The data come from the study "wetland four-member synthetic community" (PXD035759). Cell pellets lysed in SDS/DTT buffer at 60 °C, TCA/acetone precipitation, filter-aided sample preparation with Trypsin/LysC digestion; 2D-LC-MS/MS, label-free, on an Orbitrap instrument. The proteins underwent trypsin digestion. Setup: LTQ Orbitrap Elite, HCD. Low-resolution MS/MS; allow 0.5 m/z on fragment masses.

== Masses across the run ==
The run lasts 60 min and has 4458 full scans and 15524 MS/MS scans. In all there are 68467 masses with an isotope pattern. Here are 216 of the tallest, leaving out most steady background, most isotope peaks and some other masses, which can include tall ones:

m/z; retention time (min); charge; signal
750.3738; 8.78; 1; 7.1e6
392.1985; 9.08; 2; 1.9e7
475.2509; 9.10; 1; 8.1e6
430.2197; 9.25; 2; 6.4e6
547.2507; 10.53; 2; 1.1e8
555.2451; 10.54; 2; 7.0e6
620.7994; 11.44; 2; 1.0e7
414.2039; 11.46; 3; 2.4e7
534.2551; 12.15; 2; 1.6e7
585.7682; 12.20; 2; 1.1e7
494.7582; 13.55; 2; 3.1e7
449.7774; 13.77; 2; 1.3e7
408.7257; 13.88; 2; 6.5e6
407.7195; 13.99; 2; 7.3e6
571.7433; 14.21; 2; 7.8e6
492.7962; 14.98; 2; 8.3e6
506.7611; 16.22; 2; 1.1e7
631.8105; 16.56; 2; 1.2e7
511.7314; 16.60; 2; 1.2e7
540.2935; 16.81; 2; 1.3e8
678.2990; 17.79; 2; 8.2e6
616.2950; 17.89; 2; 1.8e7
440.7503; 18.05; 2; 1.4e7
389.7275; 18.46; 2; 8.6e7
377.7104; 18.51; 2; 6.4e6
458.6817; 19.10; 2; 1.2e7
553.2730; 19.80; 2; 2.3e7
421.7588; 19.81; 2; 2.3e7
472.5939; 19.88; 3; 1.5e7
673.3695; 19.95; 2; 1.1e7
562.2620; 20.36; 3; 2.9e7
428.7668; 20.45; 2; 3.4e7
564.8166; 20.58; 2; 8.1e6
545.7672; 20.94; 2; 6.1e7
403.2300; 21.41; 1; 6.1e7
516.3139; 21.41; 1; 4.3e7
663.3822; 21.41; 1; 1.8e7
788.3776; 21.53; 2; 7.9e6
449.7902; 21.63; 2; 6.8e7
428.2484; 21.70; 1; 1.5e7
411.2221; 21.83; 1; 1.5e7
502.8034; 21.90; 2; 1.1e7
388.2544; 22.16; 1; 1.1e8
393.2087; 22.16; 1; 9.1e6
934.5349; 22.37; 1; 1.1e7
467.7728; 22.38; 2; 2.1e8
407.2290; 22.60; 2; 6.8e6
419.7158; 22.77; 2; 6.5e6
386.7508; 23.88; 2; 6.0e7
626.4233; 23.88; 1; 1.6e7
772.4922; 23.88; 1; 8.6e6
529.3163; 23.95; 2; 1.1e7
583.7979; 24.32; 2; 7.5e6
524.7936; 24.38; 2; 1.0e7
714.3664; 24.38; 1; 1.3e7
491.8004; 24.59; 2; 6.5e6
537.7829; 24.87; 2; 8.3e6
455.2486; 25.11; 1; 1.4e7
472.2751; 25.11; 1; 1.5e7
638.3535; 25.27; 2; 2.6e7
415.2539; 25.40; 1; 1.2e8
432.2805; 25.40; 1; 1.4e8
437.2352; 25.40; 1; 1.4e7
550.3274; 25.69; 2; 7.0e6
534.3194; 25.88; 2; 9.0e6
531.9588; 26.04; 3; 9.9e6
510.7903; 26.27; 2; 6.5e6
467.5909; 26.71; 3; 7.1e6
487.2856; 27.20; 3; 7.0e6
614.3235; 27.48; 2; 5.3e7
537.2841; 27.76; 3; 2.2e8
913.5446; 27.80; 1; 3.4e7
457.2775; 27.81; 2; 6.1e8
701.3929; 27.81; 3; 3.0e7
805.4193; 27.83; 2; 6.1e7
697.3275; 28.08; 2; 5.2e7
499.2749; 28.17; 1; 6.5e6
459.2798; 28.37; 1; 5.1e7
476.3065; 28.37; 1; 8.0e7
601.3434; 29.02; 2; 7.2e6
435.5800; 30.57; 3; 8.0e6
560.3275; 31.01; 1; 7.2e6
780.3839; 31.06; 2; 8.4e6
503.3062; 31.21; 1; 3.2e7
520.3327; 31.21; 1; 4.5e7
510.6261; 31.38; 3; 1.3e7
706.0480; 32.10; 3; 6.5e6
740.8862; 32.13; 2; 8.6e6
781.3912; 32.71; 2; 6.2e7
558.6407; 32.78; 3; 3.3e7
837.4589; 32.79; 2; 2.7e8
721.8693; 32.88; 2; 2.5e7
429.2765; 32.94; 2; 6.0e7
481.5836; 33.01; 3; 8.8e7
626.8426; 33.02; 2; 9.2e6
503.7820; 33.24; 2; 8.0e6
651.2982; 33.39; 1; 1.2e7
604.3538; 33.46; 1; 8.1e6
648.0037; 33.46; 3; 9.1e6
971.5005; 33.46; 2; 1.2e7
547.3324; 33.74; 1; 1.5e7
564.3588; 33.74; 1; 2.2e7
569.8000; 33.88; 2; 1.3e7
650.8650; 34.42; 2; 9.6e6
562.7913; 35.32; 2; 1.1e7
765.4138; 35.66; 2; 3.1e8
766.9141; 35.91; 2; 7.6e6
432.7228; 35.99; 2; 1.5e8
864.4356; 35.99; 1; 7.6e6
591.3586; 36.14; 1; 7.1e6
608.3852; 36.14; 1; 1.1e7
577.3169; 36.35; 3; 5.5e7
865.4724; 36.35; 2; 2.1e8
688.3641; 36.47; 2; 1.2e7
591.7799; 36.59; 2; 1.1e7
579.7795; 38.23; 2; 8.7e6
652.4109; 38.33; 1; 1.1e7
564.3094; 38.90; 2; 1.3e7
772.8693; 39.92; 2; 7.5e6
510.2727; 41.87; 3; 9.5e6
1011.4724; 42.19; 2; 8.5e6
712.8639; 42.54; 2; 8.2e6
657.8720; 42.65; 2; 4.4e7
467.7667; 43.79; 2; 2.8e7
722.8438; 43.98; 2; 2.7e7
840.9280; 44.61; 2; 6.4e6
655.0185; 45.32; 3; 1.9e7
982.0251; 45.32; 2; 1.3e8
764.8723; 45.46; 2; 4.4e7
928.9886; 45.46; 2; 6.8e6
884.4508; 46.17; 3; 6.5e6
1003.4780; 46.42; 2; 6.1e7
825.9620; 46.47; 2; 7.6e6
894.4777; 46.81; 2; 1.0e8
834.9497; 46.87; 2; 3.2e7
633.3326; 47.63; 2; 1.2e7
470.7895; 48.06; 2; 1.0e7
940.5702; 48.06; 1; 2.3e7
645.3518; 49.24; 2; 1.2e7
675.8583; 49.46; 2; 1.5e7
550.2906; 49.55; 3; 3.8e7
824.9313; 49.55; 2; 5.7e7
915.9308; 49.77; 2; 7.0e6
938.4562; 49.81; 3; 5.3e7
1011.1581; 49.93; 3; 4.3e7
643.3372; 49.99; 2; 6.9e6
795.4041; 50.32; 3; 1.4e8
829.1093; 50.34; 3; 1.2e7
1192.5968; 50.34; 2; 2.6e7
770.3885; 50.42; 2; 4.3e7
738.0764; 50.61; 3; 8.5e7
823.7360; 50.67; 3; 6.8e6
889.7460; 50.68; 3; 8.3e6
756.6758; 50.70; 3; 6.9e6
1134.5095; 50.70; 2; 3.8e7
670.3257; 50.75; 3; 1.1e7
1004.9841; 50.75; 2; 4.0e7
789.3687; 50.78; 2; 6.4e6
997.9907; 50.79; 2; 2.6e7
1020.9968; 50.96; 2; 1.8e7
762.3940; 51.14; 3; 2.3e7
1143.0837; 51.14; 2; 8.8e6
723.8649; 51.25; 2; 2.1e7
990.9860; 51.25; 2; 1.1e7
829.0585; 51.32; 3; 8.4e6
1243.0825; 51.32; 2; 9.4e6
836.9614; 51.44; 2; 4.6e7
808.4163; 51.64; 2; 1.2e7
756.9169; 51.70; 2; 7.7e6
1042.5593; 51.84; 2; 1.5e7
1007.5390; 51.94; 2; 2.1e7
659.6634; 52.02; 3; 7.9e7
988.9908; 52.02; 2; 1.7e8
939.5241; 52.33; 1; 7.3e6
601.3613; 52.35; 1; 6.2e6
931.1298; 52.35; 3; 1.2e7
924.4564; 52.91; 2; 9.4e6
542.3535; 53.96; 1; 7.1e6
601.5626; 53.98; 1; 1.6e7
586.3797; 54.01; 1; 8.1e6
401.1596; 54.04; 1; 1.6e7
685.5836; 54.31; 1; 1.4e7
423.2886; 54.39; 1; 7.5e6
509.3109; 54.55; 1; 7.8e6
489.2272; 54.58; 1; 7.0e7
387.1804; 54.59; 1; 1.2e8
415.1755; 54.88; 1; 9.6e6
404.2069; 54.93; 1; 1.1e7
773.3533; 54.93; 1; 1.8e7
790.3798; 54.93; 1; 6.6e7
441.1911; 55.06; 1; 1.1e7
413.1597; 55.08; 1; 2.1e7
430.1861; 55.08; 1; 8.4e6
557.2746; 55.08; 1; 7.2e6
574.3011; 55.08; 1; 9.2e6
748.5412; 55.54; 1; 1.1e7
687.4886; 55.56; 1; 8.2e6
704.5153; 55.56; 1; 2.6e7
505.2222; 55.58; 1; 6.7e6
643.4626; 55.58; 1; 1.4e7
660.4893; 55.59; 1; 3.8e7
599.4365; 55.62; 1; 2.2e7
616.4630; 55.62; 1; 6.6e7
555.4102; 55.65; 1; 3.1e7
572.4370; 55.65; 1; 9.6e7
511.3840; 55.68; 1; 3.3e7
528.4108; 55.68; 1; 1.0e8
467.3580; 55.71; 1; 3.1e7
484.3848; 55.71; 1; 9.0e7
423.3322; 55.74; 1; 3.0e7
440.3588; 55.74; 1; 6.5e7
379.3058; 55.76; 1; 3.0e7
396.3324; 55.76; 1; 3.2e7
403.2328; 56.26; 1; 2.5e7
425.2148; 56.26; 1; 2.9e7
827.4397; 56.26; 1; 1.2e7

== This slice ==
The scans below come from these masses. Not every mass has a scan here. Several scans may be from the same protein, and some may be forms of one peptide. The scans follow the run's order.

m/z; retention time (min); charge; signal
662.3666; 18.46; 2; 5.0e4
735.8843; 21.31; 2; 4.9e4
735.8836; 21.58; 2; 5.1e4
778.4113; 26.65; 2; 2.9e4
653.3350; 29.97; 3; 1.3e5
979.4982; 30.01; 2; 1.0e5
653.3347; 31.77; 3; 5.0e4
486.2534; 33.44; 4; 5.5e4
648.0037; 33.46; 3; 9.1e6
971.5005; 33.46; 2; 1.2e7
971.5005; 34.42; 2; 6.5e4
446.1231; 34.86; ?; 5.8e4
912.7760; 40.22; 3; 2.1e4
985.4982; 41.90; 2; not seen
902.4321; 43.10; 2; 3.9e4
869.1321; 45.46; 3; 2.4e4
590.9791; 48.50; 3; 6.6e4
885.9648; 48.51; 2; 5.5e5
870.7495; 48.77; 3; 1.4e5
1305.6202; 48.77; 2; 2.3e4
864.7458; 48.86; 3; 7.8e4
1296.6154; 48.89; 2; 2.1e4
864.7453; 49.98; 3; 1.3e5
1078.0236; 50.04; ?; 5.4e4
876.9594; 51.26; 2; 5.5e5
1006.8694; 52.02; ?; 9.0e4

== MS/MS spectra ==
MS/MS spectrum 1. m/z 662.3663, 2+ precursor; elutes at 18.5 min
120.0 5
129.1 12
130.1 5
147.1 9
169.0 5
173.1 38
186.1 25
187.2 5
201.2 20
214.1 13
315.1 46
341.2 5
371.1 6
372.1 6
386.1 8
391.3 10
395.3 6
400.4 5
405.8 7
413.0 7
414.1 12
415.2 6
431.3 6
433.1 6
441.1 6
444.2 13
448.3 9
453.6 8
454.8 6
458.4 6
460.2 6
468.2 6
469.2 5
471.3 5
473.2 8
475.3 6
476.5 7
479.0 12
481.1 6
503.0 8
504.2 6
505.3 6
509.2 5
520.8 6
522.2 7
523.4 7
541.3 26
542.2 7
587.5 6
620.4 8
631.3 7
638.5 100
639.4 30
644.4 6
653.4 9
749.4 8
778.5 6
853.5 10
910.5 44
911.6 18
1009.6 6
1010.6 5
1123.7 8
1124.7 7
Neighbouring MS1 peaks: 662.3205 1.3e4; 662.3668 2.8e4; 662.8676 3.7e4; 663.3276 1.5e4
Assignment: SINVGSQPPPVTK [99%]
From: Endo-1,4-beta-xylanase (Ccel_0750, B8I7X1)
What each peak is: y_1-H2O = 129.1 | y_1 = 147.1 | a_2 = 173.1 | b_2 = 201.2 | b_3 = 315.1 | a_4 = 386.1 | b_4 = 414.1 | y_4 = 444.2 | b_5 = 471.3 | y_10 2+ = 505.3 | y_5-H2O = 523.4 | y_5 = 541.3 | y_5 iso1 = 542.2 | y_6-H2O = 620.4 | y_6 = 638.5 | y_6 iso1 = 639.4 | prec-H2O 2+ = 653.4 | y_7-NH3 = 749.4 | y_8 = 853.5 | y_9 = 910.5 | y_9 iso1 = 911.6 | y_10 = 1009.6 | y_11 = 1123.7 | y_11 iso1 = 1124.7

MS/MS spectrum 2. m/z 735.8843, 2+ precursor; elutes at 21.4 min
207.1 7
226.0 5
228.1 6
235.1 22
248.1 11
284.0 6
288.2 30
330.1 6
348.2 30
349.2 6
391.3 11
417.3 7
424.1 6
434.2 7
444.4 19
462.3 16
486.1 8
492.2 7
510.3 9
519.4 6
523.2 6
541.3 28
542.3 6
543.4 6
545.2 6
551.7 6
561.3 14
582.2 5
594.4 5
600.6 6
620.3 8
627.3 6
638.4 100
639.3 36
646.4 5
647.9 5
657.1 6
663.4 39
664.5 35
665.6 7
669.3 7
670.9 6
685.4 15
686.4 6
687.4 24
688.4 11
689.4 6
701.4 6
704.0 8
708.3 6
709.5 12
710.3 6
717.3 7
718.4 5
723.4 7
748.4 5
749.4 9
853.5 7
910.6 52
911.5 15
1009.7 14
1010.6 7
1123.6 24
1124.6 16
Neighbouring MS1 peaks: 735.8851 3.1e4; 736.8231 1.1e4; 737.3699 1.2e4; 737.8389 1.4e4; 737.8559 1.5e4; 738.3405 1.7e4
Against scan 1, the neutral mass is about 147.04 Da heavier. Recurring here: scan 1's y_4, y_5, y_6, y_8, y_9, y_10 and y_11. Moved by the same mass: that scan's b_2 to 348.2 (b_3 here), b_3 to 462.3 (b_4 here), b_4 to 561.3 (b_5 here).
Assignment: M[Oxidation]SINVGSQPPPVTK [99%]
From: Endo-1,4-beta-xylanase (Ccel_0750, B8I7X1)
What each peak is: a_2 = 207.1 | b_2 = 235.1 | y_2 = 248.1 | b_3 = 348.2 | a_4 = 434.2 | y_4 = 444.4 | b_4 = 462.3 | y_5 = 541.3 | y_5 iso1 = 542.3 | b_5-H2O = 543.4 | b_5 = 561.3 | y_6-H2O = 620.3 | y_6 = 638.4 | y_6 iso1 = 639.3 | b_7-H2O = 687.4 | b_7-H2O iso1 = 688.4 | y_7-H2O = 748.4 | y_7-NH3 = 749.4 | y_8 = 853.5 | y_9 = 910.6 | y_9 iso1 = 911.5 | y_10 = 1009.7 | y_11 = 1123.6

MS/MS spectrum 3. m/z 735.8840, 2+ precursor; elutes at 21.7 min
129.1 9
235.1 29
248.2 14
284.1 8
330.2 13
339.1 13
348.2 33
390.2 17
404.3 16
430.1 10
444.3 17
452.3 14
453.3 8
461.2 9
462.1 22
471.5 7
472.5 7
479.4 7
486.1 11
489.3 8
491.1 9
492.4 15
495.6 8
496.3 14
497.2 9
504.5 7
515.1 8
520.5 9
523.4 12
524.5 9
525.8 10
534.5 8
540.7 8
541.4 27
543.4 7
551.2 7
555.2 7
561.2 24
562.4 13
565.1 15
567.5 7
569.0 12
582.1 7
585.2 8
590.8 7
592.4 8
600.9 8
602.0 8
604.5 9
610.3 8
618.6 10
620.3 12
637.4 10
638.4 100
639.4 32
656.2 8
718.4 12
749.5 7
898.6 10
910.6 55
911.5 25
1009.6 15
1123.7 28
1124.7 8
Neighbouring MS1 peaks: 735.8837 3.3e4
The same precursor as scan 2 and at about the same time. Recurring here: scan 2's b_5, y_2, y_4, y_5, y_6, y_9, y_10 and y_11.
Assignment: M[Oxidation]SINVGSQPPPVTK [99%]
From: Endo-1,4-beta-xylanase (Ccel_0750, B8I7X1)
What each peak is: y_1-H2O = 129.1 | b_2 = 235.1 | y_2 = 248.2 | b_3-H2O = 330.2 | b_3 = 348.2 | y_4 = 444.3 | b_4 = 462.1 | y_5 = 541.4 | b_5-H2O = 543.4 | b_5 = 561.2 | y_6 = 638.4 | y_6 iso1 = 639.4 | y_7-NH3 = 749.5 | y_9 = 910.6 | y_9 iso1 = 911.5 | y_10 = 1009.6 | y_11 = 1123.7 | y_11 iso1 = 1124.7

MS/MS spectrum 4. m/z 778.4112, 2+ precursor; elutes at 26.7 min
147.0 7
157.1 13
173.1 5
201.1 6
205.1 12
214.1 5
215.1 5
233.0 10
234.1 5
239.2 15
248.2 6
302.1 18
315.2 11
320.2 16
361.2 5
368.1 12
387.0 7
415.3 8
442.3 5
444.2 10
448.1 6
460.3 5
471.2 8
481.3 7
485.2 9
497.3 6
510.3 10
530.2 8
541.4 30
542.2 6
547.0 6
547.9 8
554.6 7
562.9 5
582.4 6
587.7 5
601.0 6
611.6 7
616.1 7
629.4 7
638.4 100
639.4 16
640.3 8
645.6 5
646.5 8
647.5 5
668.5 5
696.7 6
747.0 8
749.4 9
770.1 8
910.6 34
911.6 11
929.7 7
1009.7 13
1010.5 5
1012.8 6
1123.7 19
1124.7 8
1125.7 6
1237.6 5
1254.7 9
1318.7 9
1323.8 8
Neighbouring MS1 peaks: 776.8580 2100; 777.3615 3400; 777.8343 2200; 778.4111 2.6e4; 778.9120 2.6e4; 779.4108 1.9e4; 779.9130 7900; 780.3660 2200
Against scan 1, this peptide measures about 232.09 Da heavier. Recurring here: that scan's y_4, y_5, y_6, y_9, y_10 and y_11. Shifted by that mass: that scan's b_4 to 646.5 (b_6 here).
Assignment: TMSINVGSQPPPVTK [99%]
From: Endo-1,4-beta-xylanase (Ccel_0750, B8I7X1)
What each peak is: a_2 = 205.1 | y_2 = 248.2 | b_3-H2O = 302.1 | b_3 = 320.2 | b_4-H2O = 415.3 | y_4 = 444.2 | b_5-NH3 = 530.2 | y_5 = 541.4 | y_5 iso1 = 542.2 | b_6-NH3 = 629.4 | y_6 = 638.4 | y_6 iso1 = 639.4 | b_6 = 646.5 | y_7-NH3 = 749.4 | y_9 = 910.6 | y_9 iso1 = 911.6 | y_10 = 1009.7 | y_11 = 1123.7 | y_11 iso1 = 1124.7 | y_13 = 1323.8

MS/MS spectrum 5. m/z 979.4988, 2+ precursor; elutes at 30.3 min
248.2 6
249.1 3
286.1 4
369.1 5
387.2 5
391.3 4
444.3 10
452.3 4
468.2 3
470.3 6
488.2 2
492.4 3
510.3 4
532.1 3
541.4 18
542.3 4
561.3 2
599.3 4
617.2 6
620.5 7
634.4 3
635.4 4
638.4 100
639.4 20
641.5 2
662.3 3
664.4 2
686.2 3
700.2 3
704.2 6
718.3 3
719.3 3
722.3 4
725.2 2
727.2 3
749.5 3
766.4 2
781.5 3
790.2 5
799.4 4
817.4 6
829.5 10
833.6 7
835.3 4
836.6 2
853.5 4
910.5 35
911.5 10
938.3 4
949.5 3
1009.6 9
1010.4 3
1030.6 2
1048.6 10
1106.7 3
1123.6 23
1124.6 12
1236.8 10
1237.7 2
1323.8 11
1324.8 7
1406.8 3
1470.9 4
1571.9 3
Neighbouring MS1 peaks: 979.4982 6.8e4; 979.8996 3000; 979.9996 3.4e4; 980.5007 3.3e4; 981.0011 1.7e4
Compared with scan 2, the neutral mass is about 487.23 Da heavier. Shared peaks include scan 2's y_2, y_4, y_5, y_6, y_8, y_9, y_10 and y_11. Shifted by that mass: scan 2's b_2 to 722.3 (b_7 here), b_3 to 835.3 (b_8 here), b_4 to 949.5 (b_9 here), b_5 to 1048.6 (b_10 here).
Assignment: ADVTTM[Oxidation]SINVGSQPPPVTK [99%]
From: Endo-1,4-beta-xylanase (Ccel_0750, B8I7X1)
What each peak is: y_2 = 248.2 | b_3 = 286.1 | b_4-H2O = 369.1 | b_4 = 387.2 | y_4 = 444.3 | b_5-H2O = 470.3 | b_5 = 488.2 | y_5 = 541.4 | y_5 iso1 = 542.3 | b_6-H2O = 617.2 | y_6-H2O = 620.5 | b_6 = 635.4 | y_6 = 638.4 | y_6 iso1 = 639.4 | b_7-H2O = 704.2 | b_7 = 722.3 | y_7-NH3 = 749.5 | y_7 = 766.4 | b_8-H2O = 817.4 | b_8 = 835.3 | y_8-NH3 = 836.6 | y_8 = 853.5 | y_9 = 910.5 | y_9 iso1 = 911.5 | b_9 = 949.5 | y_10 = 1009.6 | y_10 iso1 = 1010.4 | b_10-H2O = 1030.6 | b_10 = 1048.6 | y_11-NH3 = 1106.7 | y_11 = 1123.6 | y_11 iso1 = 1124.6 | y_12 = 1236.8 | y_12 iso1 = 1237.7 | y_13 = 1323.8 | y_13 iso1 = 1324.8 | y_14 = 1470.9 | y_15 = 1571.9

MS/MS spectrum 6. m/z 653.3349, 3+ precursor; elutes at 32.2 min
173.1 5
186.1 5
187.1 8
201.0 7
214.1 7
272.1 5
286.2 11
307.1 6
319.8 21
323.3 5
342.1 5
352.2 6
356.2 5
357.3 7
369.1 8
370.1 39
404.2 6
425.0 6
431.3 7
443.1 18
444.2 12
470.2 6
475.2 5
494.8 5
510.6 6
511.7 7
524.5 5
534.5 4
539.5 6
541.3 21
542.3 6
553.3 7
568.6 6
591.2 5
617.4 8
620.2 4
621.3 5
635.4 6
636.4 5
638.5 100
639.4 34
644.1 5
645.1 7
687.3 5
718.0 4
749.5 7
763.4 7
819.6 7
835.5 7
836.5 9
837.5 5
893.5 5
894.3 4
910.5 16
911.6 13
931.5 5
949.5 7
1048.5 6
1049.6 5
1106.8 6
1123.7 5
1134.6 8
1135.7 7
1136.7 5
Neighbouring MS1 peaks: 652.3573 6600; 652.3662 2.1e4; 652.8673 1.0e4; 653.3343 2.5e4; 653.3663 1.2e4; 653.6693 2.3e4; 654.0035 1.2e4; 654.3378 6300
The same neutral mass as scan 5, at another charge, but 2 min later. The peaks in common include that scan's b_3, b_6, b_9, b_10, y_5, y_6, y_9 and y_11.
Assignment: ADVTTM[Oxidation]SINVGSQPPPVTK [99%]
From: Endo-1,4-beta-xylanase (Ccel_0750, B8I7X1)
What each peak is: b_2 = 187.1 | b_3 = 286.2 | y_6 2+ = 319.8 | b_5-H2O = 470.2 | y_5 = 541.3 | y_5 iso1 = 542.3 | b_6 = 635.4 | y_6 = 638.5 | y_6 iso1 = 639.4 | y_8-NH3 = 836.5 | y_8-NH3 iso1 = 837.5 | y_9 = 910.5 | b_9-H2O = 931.5 | b_9 = 949.5 | b_10 = 1048.5 | y_11 = 1123.7

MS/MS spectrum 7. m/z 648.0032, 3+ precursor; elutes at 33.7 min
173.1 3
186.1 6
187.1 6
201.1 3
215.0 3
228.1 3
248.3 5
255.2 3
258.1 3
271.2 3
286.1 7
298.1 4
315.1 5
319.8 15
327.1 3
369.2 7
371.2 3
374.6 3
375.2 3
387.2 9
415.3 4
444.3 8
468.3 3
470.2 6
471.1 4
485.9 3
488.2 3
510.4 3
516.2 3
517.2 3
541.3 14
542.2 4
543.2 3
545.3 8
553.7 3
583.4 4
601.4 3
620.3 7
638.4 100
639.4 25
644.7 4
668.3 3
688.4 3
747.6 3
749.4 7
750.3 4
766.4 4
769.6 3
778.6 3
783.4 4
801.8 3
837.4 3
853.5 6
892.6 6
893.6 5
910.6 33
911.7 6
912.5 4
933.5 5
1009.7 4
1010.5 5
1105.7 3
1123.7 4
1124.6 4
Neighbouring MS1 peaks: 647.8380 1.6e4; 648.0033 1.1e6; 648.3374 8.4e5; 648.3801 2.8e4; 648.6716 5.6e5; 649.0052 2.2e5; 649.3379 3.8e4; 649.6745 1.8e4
Relative to scan 6, the neutral mass is about 16.00 Da lighter. The peaks in common include scan 6's b_2, b_3, y_5, y_6, y_6 2+, y_9 and y_11. Moved by the same mass: that scan's b_9 to 933.5.
Assignment: ADVTTMSINVGSQPPPVTK [99%]
From: Endo-1,4-beta-xylanase (Ccel_0750, B8I7X1)
What each peak is: b_2 = 187.1 | y_2 = 248.3 | b_3 = 286.1 | y_6 2+ = 319.8 | b_4-H2O = 369.2 | b_4 = 387.2 | y_4 = 444.3 | b_5-H2O = 470.2 | b_5 = 488.2 | y_5 = 541.3 | y_5 iso1 = 542.2 | b_11 2+ = 545.3 | y_6 = 638.4 | y_6 iso1 = 639.4 | y_7-NH3 = 749.4 | y_7-NH3 iso1 = 750.3 | y_7 = 766.4 | y_15 2+ = 778.6 | y_8 = 853.5 | y_9-H2O = 892.6 | y_9-H2O iso1 = 893.6 | y_9 = 910.6 | y_9 iso1 = 911.7 | b_9 = 933.5 | y_10 = 1009.7 | y_11 = 1123.7

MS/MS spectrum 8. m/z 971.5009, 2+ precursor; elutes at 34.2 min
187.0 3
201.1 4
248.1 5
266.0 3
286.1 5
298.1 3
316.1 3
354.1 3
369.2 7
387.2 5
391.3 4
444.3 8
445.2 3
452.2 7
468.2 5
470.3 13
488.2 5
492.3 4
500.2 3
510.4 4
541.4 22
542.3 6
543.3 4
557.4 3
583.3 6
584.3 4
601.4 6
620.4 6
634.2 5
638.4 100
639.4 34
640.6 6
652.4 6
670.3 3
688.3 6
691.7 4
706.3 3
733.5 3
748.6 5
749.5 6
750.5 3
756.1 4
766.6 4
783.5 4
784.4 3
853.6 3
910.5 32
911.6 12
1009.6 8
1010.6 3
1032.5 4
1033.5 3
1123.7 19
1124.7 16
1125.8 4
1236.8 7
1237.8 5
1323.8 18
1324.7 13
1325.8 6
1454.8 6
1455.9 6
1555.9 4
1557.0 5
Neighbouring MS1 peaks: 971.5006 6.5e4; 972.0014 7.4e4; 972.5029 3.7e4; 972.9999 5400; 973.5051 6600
Same neutral mass as scan 7, at another charge. Shared peaks include scan 7's y_4, y_5, y_6, y_7, y_8, y_9, y_10 and y_11.
Assignment: ADVTTMSINVGSQPPPVTK [99%]
From: Endo-1,4-beta-xylanase (Ccel_0750, B8I7X1)
What each peak is: b_2 = 187.0 | y_2 = 248.1 | b_3 = 286.1 | b_4-H2O = 369.2 | b_4 = 387.2 | y_4 = 444.3 | y_4 iso1 = 445.2 | b_5-H2O = 470.3 | b_5 = 488.2 | y_5 = 541.4 | y_5 iso1 = 542.3 | b_6-H2O = 601.4 | y_6-H2O = 620.4 | y_6 = 638.4 | y_6 iso1 = 639.4 | b_7-H2O = 688.3 | b_7 = 706.3 | y_7-H2O = 748.6 | y_7-NH3 = 749.5 | y_7-NH3 iso1 = 750.5 | y_7 = 766.6 | y_8 = 853.6 | y_9 = 910.5 | y_9 iso1 = 911.6 | y_10 = 1009.6 | y_10 iso1 = 1010.6 | b_10 = 1032.5 | b_10 iso1 = 1033.5 | y_11 = 1123.7 | y_11 iso1 = 1124.7 | y_12 = 1236.8 | y_12 iso1 = 1237.8 | y_13 = 1323.8 | y_13 iso1 = 1324.7 | y_14 = 1454.8 | y_14 iso1 = 1455.9 | y_15 = 1555.9

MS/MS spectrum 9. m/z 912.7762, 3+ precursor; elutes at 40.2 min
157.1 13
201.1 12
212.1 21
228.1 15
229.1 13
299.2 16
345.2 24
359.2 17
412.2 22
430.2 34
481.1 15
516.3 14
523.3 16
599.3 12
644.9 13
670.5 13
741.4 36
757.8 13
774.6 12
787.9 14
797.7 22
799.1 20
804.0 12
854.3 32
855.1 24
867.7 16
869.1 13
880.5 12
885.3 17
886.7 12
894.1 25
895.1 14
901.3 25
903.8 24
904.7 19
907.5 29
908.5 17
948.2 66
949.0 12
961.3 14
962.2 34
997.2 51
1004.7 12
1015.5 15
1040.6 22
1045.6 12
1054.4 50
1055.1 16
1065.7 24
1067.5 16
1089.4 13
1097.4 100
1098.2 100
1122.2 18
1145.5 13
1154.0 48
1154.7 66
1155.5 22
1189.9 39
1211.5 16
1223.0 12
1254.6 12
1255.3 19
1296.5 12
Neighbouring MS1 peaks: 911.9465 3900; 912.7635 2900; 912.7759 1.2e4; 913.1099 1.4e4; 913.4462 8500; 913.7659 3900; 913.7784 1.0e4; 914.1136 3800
Assignment: LSGTALSNADVNGD[Dehydrated]GQVDALDFATM[Oxidation]KK [80%]
From: Endo-1,4-beta-xylanase (Ccel_0750, B8I7X1), if the peptide is right
What each peak is: b_2 = 201.1 | b_4 = 359.2 | b_5-H2O = 412.2 | b_5 = 430.2 | y_4 = 523.3 | y_6 = 741.4 | y_15 2+ = 797.7 | y_16 2+ = 854.3 | y_17 2+ = 903.8 | y_18 2+ = 961.3 | y_19 2+ = 997.2 | y_9 = 1040.6 | y_20 2+ = 1054.4 | y_21 2+ = 1097.4 | y_22 2+ = 1154.0 | y_23 2+ = 1189.9 | y_11 = 1254.6

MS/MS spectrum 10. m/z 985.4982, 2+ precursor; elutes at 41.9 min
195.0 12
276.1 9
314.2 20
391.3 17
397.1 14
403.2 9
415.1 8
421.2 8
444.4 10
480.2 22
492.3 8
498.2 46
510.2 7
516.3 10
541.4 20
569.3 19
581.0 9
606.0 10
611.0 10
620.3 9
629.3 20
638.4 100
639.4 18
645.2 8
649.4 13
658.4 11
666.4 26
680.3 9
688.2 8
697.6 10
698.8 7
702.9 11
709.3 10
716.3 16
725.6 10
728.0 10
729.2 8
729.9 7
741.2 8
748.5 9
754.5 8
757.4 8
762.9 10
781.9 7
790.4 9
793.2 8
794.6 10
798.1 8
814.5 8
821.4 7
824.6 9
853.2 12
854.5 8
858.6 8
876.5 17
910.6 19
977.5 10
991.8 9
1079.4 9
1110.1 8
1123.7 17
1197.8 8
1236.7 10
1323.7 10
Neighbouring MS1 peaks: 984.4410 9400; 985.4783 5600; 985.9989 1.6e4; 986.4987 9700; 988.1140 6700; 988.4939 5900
Compared with scan 7, this peptide measures about 27.99 Da heavier. Shared peaks include scan 7's y_4, y_5, y_6, y_9 and y_11. Shifted by that mass: that scan's b_3 to 314.2, b_4 to 415.1, b_5 to 516.3.
Assignment: [Formyl]-ADVTTMSINVGSQPPPVTK [85%]
From: Endo-1,4-beta-xylanase (Ccel_0750, B8I7X1)
What each peak is: b_3 = 314.2 | b_4 = 415.1 | y_4 = 444.4 | b_5-H2O = 498.2 | b_5 = 516.3 | y_5 = 541.4 | b_6-H2O = 629.3 | y_6 = 638.4 | y_6 iso1 = 639.4 | b_7-H2O = 716.3 | y_14 2+ = 728.0 | y_7-H2O = 748.5 | y_9 = 910.6 | y_11 = 1123.7 | y_12 = 1236.7 | y_13 = 1323.7

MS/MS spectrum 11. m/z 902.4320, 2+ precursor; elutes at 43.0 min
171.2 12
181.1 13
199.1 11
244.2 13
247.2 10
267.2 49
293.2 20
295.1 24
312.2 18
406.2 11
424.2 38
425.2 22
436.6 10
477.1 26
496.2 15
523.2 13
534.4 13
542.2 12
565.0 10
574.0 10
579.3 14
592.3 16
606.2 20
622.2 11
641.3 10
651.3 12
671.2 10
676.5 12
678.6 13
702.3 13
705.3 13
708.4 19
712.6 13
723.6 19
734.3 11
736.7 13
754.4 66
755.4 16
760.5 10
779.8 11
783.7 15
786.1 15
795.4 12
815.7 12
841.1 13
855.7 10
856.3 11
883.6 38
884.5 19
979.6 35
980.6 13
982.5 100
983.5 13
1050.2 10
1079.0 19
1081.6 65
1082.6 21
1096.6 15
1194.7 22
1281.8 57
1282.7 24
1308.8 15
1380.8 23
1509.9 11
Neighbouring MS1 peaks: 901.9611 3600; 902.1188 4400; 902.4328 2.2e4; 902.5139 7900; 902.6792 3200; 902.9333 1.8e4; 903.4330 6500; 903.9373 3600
Assignment: MYEVSLVVEGYQSSGR [99%]
From: Endo-1,4-beta-xylanase (Ccel_0750, B8I7X1)
What each peak is: a_2 = 267.2 | b_2 = 295.1 | y_4 or b_3-H2O = 406.2 | b_3 = 424.2 | b_4 = 523.2 | y_5 = 534.4 | b_5-H2O = 592.3 | y_12 2+ = 641.3 | y_7 = 754.4 | y_7 iso1 = 755.4 | y_8 = 883.6 | y_8 iso1 = 884.5 | y_9 = 982.5 | y_9 iso1 = 983.5 | y_10 = 1081.6 | y_10 iso1 = 1082.6 | y_11 = 1194.7 | y_12 = 1281.8 | y_12 iso1 = 1282.7 | y_13 = 1380.8 | y_14 = 1509.9

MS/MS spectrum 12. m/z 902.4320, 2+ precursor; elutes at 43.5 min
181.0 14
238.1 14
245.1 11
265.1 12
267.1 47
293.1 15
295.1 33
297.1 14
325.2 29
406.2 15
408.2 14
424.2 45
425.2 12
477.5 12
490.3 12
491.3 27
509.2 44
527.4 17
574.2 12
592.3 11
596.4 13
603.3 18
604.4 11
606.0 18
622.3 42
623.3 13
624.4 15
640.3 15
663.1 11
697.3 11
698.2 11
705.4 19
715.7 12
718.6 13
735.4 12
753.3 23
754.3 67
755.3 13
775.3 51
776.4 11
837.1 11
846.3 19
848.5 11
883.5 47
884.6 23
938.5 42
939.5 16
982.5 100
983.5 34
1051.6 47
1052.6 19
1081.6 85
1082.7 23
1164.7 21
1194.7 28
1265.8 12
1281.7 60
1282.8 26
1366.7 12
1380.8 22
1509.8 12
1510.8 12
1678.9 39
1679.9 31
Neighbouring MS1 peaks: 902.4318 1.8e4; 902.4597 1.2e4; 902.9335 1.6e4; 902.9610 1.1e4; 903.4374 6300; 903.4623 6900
The same precursor as scan 11 and at about the same time. The peaks in common include that scan's y_7, y_8, y_9, y_10, y_11, y_12, y_13 and y_14.
Assignment: MYEVSLVVEGYQSSGR [99%]
From: Endo-1,4-beta-xylanase (Ccel_0750, B8I7X1)
What each peak is: a_2 = 267.1 | b_2 = 295.1 | y_4 or b_3-H2O = 406.2 | b_3 = 424.2 | b_3 iso1 = 425.2 | b_5-H2O = 592.3 | y_6 = 697.3 | b_6-H2O = 705.4 | y_7 = 754.3 | y_7 iso1 = 755.3 | y_15 2+ = 837.1 | y_8 = 883.5 | y_8 iso1 = 884.6 | y_9 = 982.5 | y_9 iso1 = 983.5 | y_10 = 1081.6 | y_10 iso1 = 1082.7 | y_11 = 1194.7 | y_12 = 1281.7 | y_12 iso1 = 1282.8 | y_13 = 1380.8 | y_14 = 1509.8 | y_14 iso1 = 1510.8

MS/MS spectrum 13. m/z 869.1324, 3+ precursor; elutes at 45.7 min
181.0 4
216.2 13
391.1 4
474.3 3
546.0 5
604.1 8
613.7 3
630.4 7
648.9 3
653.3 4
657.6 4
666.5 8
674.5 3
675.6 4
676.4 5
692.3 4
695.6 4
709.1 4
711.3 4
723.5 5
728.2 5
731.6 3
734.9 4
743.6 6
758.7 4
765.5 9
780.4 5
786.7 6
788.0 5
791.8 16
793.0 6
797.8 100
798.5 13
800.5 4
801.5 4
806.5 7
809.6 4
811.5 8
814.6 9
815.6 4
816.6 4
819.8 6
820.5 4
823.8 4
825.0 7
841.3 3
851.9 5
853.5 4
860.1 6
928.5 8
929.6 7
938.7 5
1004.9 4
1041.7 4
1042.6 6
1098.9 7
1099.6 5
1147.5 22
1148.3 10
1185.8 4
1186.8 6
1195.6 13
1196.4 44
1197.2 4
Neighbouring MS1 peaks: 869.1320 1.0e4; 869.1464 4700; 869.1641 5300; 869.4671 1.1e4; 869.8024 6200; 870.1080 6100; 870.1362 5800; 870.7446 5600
Assignment: SQPPPVTKGDLNADGSINALDIAALK [90%]
From: Endo-1,4-beta-xylanase (Ccel_0750, B8I7X1)
What each peak is: b_2 = 216.2 | y_6 = 630.4 | y_23 3+ = 765.5 | y_24 3+ = 797.8 | y_8 = 814.6 | y_8 iso1 = 815.6 | y_9 = 928.5 | y_10 = 1041.7 | y_22 2+ = 1098.9 | y_23 2+ = 1147.5 | y_12 = 1185.8 | y_24 2+ = 1195.6

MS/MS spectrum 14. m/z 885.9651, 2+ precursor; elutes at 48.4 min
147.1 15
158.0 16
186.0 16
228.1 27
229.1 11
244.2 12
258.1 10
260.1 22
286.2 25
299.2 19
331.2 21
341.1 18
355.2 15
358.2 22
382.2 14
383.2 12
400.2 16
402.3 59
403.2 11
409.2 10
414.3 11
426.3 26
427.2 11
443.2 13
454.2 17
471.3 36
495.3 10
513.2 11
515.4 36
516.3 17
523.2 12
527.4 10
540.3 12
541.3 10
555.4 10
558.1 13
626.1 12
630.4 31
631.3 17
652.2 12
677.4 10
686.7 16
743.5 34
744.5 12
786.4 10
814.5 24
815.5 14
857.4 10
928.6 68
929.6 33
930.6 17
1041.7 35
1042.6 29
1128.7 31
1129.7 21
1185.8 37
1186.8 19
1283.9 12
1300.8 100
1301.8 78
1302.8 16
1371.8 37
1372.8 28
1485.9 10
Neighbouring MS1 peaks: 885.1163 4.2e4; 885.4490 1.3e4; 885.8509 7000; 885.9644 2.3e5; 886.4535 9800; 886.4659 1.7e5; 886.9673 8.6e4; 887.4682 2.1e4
Relative to scan 13, this peptide measures about 834.46 Da lighter. Shared peaks include that scan's y_6, y_8, y_9, y_10 and y_12.
Assignment: GDLNADGSINALDIAALK [99%]
From: Endo-1,4-beta-xylanase (Ccel_0750, B8I7X1)
What each peak is: y_1 = 147.1 | a_3 = 258.1 | y_2 = 260.1 | b_3 = 286.2 | y_3 = 331.2 | b_4-H2O = 382.2 | b_4 = 400.2 | y_4 = 402.3 | y_4 iso1 = 403.2 | a_5 = 443.2 | b_5-NH3 = 454.2 | b_5 = 471.3 | y_5 = 515.4 | y_5 iso1 = 516.3 | y_6 = 630.4 | y_14 2+ = 686.7 | y_7 = 743.5 | y_7 iso1 = 744.5 | y_8 = 814.5 | y_8 iso1 = 815.5 | y_17 2+ = 857.4 | y_9 = 928.6 | y_9 iso1 = 929.6 | y_10 = 1041.7 | y_10 iso1 = 1042.6 | y_11 = 1128.7 | y_11 iso1 = 1129.7 | y_12 = 1185.8 | y_12 iso1 = 1186.8 | y_13 = 1300.8 | y_13 iso1 = 1301.8 | y_14 = 1371.8 | y_14 iso1 = 1372.8 | y_15 = 1485.9

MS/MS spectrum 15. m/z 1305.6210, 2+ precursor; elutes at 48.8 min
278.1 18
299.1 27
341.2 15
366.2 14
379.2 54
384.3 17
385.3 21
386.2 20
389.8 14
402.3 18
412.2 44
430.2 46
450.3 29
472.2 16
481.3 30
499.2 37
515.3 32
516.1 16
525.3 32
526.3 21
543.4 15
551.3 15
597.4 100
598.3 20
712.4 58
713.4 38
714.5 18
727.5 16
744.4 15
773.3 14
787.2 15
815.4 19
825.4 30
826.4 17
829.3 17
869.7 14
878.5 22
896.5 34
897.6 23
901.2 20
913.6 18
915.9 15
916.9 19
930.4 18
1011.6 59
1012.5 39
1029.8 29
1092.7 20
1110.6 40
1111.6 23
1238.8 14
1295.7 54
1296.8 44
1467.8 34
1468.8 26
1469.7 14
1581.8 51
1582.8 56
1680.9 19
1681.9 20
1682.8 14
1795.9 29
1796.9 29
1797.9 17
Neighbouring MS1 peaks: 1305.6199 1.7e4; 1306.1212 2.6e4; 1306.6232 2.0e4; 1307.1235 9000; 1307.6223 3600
Assignment: LSGTALSNADVNGDGQVDALDFATMK [99%]
From: Endo-1,4-beta-xylanase (Ccel_0750, B8I7X1)
What each peak is: y_2 = 278.1 | b_4-H2O = 341.2 | y_3 = 379.2 | a_5 = 402.3 | b_5 = 430.2 | y_4 = 450.3 | b_6-H2O = 525.3 | b_6 = 543.4 | y_5 = 597.4 | y_5 iso1 = 598.3 | y_6 = 712.4 | b_8-NH3 = 727.5 | b_8 = 744.4 | b_9 = 815.4 | y_7 = 825.4 | y_7 iso1 = 826.4 | y_8-H2O = 878.5 | y_8 = 896.5 | y_8 iso1 = 897.6 | b_10-NH3 = 913.6 | b_10 = 930.4 | y_9 = 1011.6 | y_9 iso1 = 1012.5 | b_11 = 1029.8 | y_10-H2O = 1092.7 | y_10 = 1110.6 | y_10 iso1 = 1111.6 | y_11 = 1238.8 | y_12 = 1295.7 | y_14 = 1467.8 | y_14 iso1 = 1468.8 | y_15 = 1581.8 | b_17-NH3 = 1582.8 | y_16 = 1680.9 | y_16 iso1 = 1681.9 | y_17 = 1795.9 | y_17 iso1 = 1796.9

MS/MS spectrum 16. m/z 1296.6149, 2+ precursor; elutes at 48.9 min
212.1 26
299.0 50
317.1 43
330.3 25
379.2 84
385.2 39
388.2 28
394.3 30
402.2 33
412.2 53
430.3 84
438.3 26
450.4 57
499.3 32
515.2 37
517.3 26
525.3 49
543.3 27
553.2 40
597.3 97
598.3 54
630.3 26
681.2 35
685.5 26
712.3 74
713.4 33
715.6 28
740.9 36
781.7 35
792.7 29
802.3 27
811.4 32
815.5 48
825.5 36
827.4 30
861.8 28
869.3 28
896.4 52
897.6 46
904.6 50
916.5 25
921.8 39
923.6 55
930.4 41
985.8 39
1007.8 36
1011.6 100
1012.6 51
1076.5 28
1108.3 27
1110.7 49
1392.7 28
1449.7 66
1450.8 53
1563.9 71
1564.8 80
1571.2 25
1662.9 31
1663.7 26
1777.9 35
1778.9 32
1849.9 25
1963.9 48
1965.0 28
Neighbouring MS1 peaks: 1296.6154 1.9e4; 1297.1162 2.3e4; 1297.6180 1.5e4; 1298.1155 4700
Compared with scan 15, this peptide measures about 18.01 Da lighter. Shared peaks include that scan's y_3, y_4, y_5, y_6, y_7, y_8, y_9 and y_10. Shifted by that mass: scan 15's y_14 to 1449.7, y_15 to 1563.9, y_16 to 1662.9, y_17 to 1777.9.
Assignment: LSGTALSNADVNGD[Dehydrated]GQVDALDFATMK [85%]
From: Endo-1,4-beta-xylanase (Ccel_0750, B8I7X1)
What each peak is: y_3 = 379.2 | b_5-H2O = 412.2 | b_5 = 430.3 | y_4 = 450.4 | b_6-H2O = 525.3 | b_6 = 543.3 | y_5 = 597.3 | b_7 = 630.3 | y_6 = 712.3 | y_6 iso1 = 713.4 | b_9 = 815.5 | y_7 = 825.5 | y_8 = 896.4 | b_10 = 930.4 | y_9 = 1011.6 | y_9 iso1 = 1012.6 | y_10 = 1110.7 | y_13 = 1392.7 | y_14 = 1449.7 | y_14 iso1 = 1450.8 | y_15 = 1563.9 | y_16 = 1662.9 | y_16 iso1 = 1663.7 | y_17 = 1777.9 | y_17 iso1 = 1778.9

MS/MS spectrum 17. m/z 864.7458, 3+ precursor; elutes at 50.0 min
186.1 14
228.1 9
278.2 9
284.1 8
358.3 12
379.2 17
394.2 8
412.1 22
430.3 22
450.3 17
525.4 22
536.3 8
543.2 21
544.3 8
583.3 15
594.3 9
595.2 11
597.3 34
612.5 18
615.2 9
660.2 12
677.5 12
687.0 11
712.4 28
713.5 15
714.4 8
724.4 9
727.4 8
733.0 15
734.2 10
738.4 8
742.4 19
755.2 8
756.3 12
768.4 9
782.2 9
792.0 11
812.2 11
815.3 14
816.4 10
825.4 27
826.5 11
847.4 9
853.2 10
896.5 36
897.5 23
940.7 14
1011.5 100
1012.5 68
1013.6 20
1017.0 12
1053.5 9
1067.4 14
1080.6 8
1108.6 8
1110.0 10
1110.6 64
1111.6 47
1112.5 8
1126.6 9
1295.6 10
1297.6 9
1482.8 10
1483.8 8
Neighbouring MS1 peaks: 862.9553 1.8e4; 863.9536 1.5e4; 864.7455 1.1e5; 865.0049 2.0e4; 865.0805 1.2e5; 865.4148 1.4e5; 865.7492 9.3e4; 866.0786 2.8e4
Assignment: not identified

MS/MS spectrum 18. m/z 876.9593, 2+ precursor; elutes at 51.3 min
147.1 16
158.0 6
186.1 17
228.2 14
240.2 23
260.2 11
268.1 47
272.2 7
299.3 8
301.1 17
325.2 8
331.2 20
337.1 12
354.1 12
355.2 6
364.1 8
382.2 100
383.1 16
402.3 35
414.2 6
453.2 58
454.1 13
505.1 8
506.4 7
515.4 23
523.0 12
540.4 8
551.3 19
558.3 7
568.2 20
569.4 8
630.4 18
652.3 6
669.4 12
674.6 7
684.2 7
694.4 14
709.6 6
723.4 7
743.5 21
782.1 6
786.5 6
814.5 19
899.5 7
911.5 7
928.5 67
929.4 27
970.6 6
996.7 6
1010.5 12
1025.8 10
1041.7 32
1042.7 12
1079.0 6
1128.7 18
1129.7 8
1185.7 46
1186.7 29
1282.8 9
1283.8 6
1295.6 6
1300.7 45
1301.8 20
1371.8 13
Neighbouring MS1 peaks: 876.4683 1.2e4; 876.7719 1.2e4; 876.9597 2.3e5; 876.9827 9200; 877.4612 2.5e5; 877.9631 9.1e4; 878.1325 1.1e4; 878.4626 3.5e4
Compared with scan 14, this peptide measures about 18.01 Da lighter. The peaks in common include scan 14's y_7, y_8, y_9, y_10, y_11, y_12, y_13 and y_14. Moved by the same mass: that scan's b_3 to 268.1, b_4 to 382.2, b_5 to 453.2.
Assignment: GD[Dehydrated]LNADGSINALDIAALK [85%]
From: Endo-1,4-beta-xylanase (Ccel_0750, B8I7X1)
What each peak is: y_1 = 147.1 | a_3 = 240.2 | y_2 = 260.2 | b_3 = 268.1 | y_3 = 331.2 | a_4 = 354.1 | b_4-H2O = 364.1 | b_4 = 382.2 | b_4 iso1 = 383.1 | y_4 = 402.3 | b_5 = 453.2 | b_5 iso1 = 454.1 | y_5 = 515.4 | a_6 = 540.4 | b_6-NH3 = 551.3 | b_6 = 568.2 | b_6 iso1 = 569.4 | y_6 = 630.4 | a_8 = 684.2 | b_8-H2O = 694.4 | y_7 = 743.5 | y_8 = 814.5 | y_9 = 928.5 | y_9 iso1 = 929.4 | b_11 = 1010.5 | y_10 = 1041.7 | y_10 iso1 = 1042.7 | y_11 = 1128.7 | y_11 iso1 = 1129.7 | y_12 = 1185.7 | y_12 iso1 = 1186.7 | y_13 = 1300.7 | y_13 iso1 = 1301.8 | y_14 = 1371.8

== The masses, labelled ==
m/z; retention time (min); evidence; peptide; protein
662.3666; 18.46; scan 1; SINVGSQPPPVTK; Endo-1,4-beta-xylanase (B8I7X1)
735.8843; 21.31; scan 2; M[Oxidation]SINVGSQPPPVTK; Endo-1,4-beta-xylanase (B8I7X1)
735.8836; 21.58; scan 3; M[Oxidation]SINVGSQPPPVTK; Endo-1,4-beta-xylanase (B8I7X1)
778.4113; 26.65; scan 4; TMSINVGSQPPPVTK; Endo-1,4-beta-xylanase (B8I7X1)
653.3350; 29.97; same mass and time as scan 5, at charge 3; ADVTTM[Oxidation]SINVGSQPPPVTK; Endo-1,4-beta-xylanase (B8I7X1)
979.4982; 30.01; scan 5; ADVTTM[Oxidation]SINVGSQPPPVTK; Endo-1,4-beta-xylanase (B8I7X1)
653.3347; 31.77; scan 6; ADVTTM[Oxidation]SINVGSQPPPVTK; Endo-1,4-beta-xylanase (B8I7X1)
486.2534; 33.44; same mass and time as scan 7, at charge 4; ADVTTMSINVGSQPPPVTK; Endo-1,4-beta-xylanase (B8I7X1)
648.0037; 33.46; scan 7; ADVTTMSINVGSQPPPVTK; Endo-1,4-beta-xylanase (B8I7X1)
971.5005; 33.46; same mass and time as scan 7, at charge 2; ADVTTMSINVGSQPPPVTK; Endo-1,4-beta-xylanase (B8I7X1)
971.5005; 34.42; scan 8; ADVTTMSINVGSQPPPVTK; Endo-1,4-beta-xylanase (B8I7X1)
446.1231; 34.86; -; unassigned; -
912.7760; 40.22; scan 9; LSGTALSNADVNGD[Dehydrated]GQVDALDFATM[Oxidation]KK (uncertain); Endo-1,4-beta-xylanase (B8I7X1), if the peptide is right
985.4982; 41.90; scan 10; [Formyl]-ADVTTMSINVGSQPPPVTK; Endo-1,4-beta-xylanase (B8I7X1)
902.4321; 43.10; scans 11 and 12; MYEVSLVVEGYQSSGR; Endo-1,4-beta-xylanase (B8I7X1)
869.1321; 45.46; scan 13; SQPPPVTKGDLNADGSINALDIAALK; Endo-1,4-beta-xylanase (B8I7X1)
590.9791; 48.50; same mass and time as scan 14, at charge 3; GDLNADGSINALDIAALK; Endo-1,4-beta-xylanase (B8I7X1)
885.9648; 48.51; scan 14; GDLNADGSINALDIAALK; Endo-1,4-beta-xylanase (B8I7X1)
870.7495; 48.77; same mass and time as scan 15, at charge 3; LSGTALSNADVNGDGQVDALDFATMK; Endo-1,4-beta-xylanase (B8I7X1)
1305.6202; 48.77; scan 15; LSGTALSNADVNGDGQVDALDFATMK; Endo-1,4-beta-xylanase (B8I7X1)
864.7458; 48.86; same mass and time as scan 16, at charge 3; LSGTALSNADVNGD[Dehydrated]GQVDALDFATMK; Endo-1,4-beta-xylanase (B8I7X1)
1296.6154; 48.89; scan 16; LSGTALSNADVNGD[Dehydrated]GQVDALDFATMK; Endo-1,4-beta-xylanase (B8I7X1)
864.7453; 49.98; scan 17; unassigned; -
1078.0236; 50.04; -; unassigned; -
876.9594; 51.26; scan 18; GD[Dehydrated]LNADGSINALDIAALK; Endo-1,4-beta-xylanase (B8I7X1)
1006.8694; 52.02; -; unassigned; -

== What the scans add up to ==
- Scans 1, 2, 3, 4, 5, 6, 7, 8, 10, 11, 12, 13, 14, 15, 16 and 18: 8 peptides of Endo-1,4-beta-xylanase (Ccel_0750, B8I7X1). These scans cover residues 202-254 and 263-288 of its 298 residues. Scan 9 may belong here too.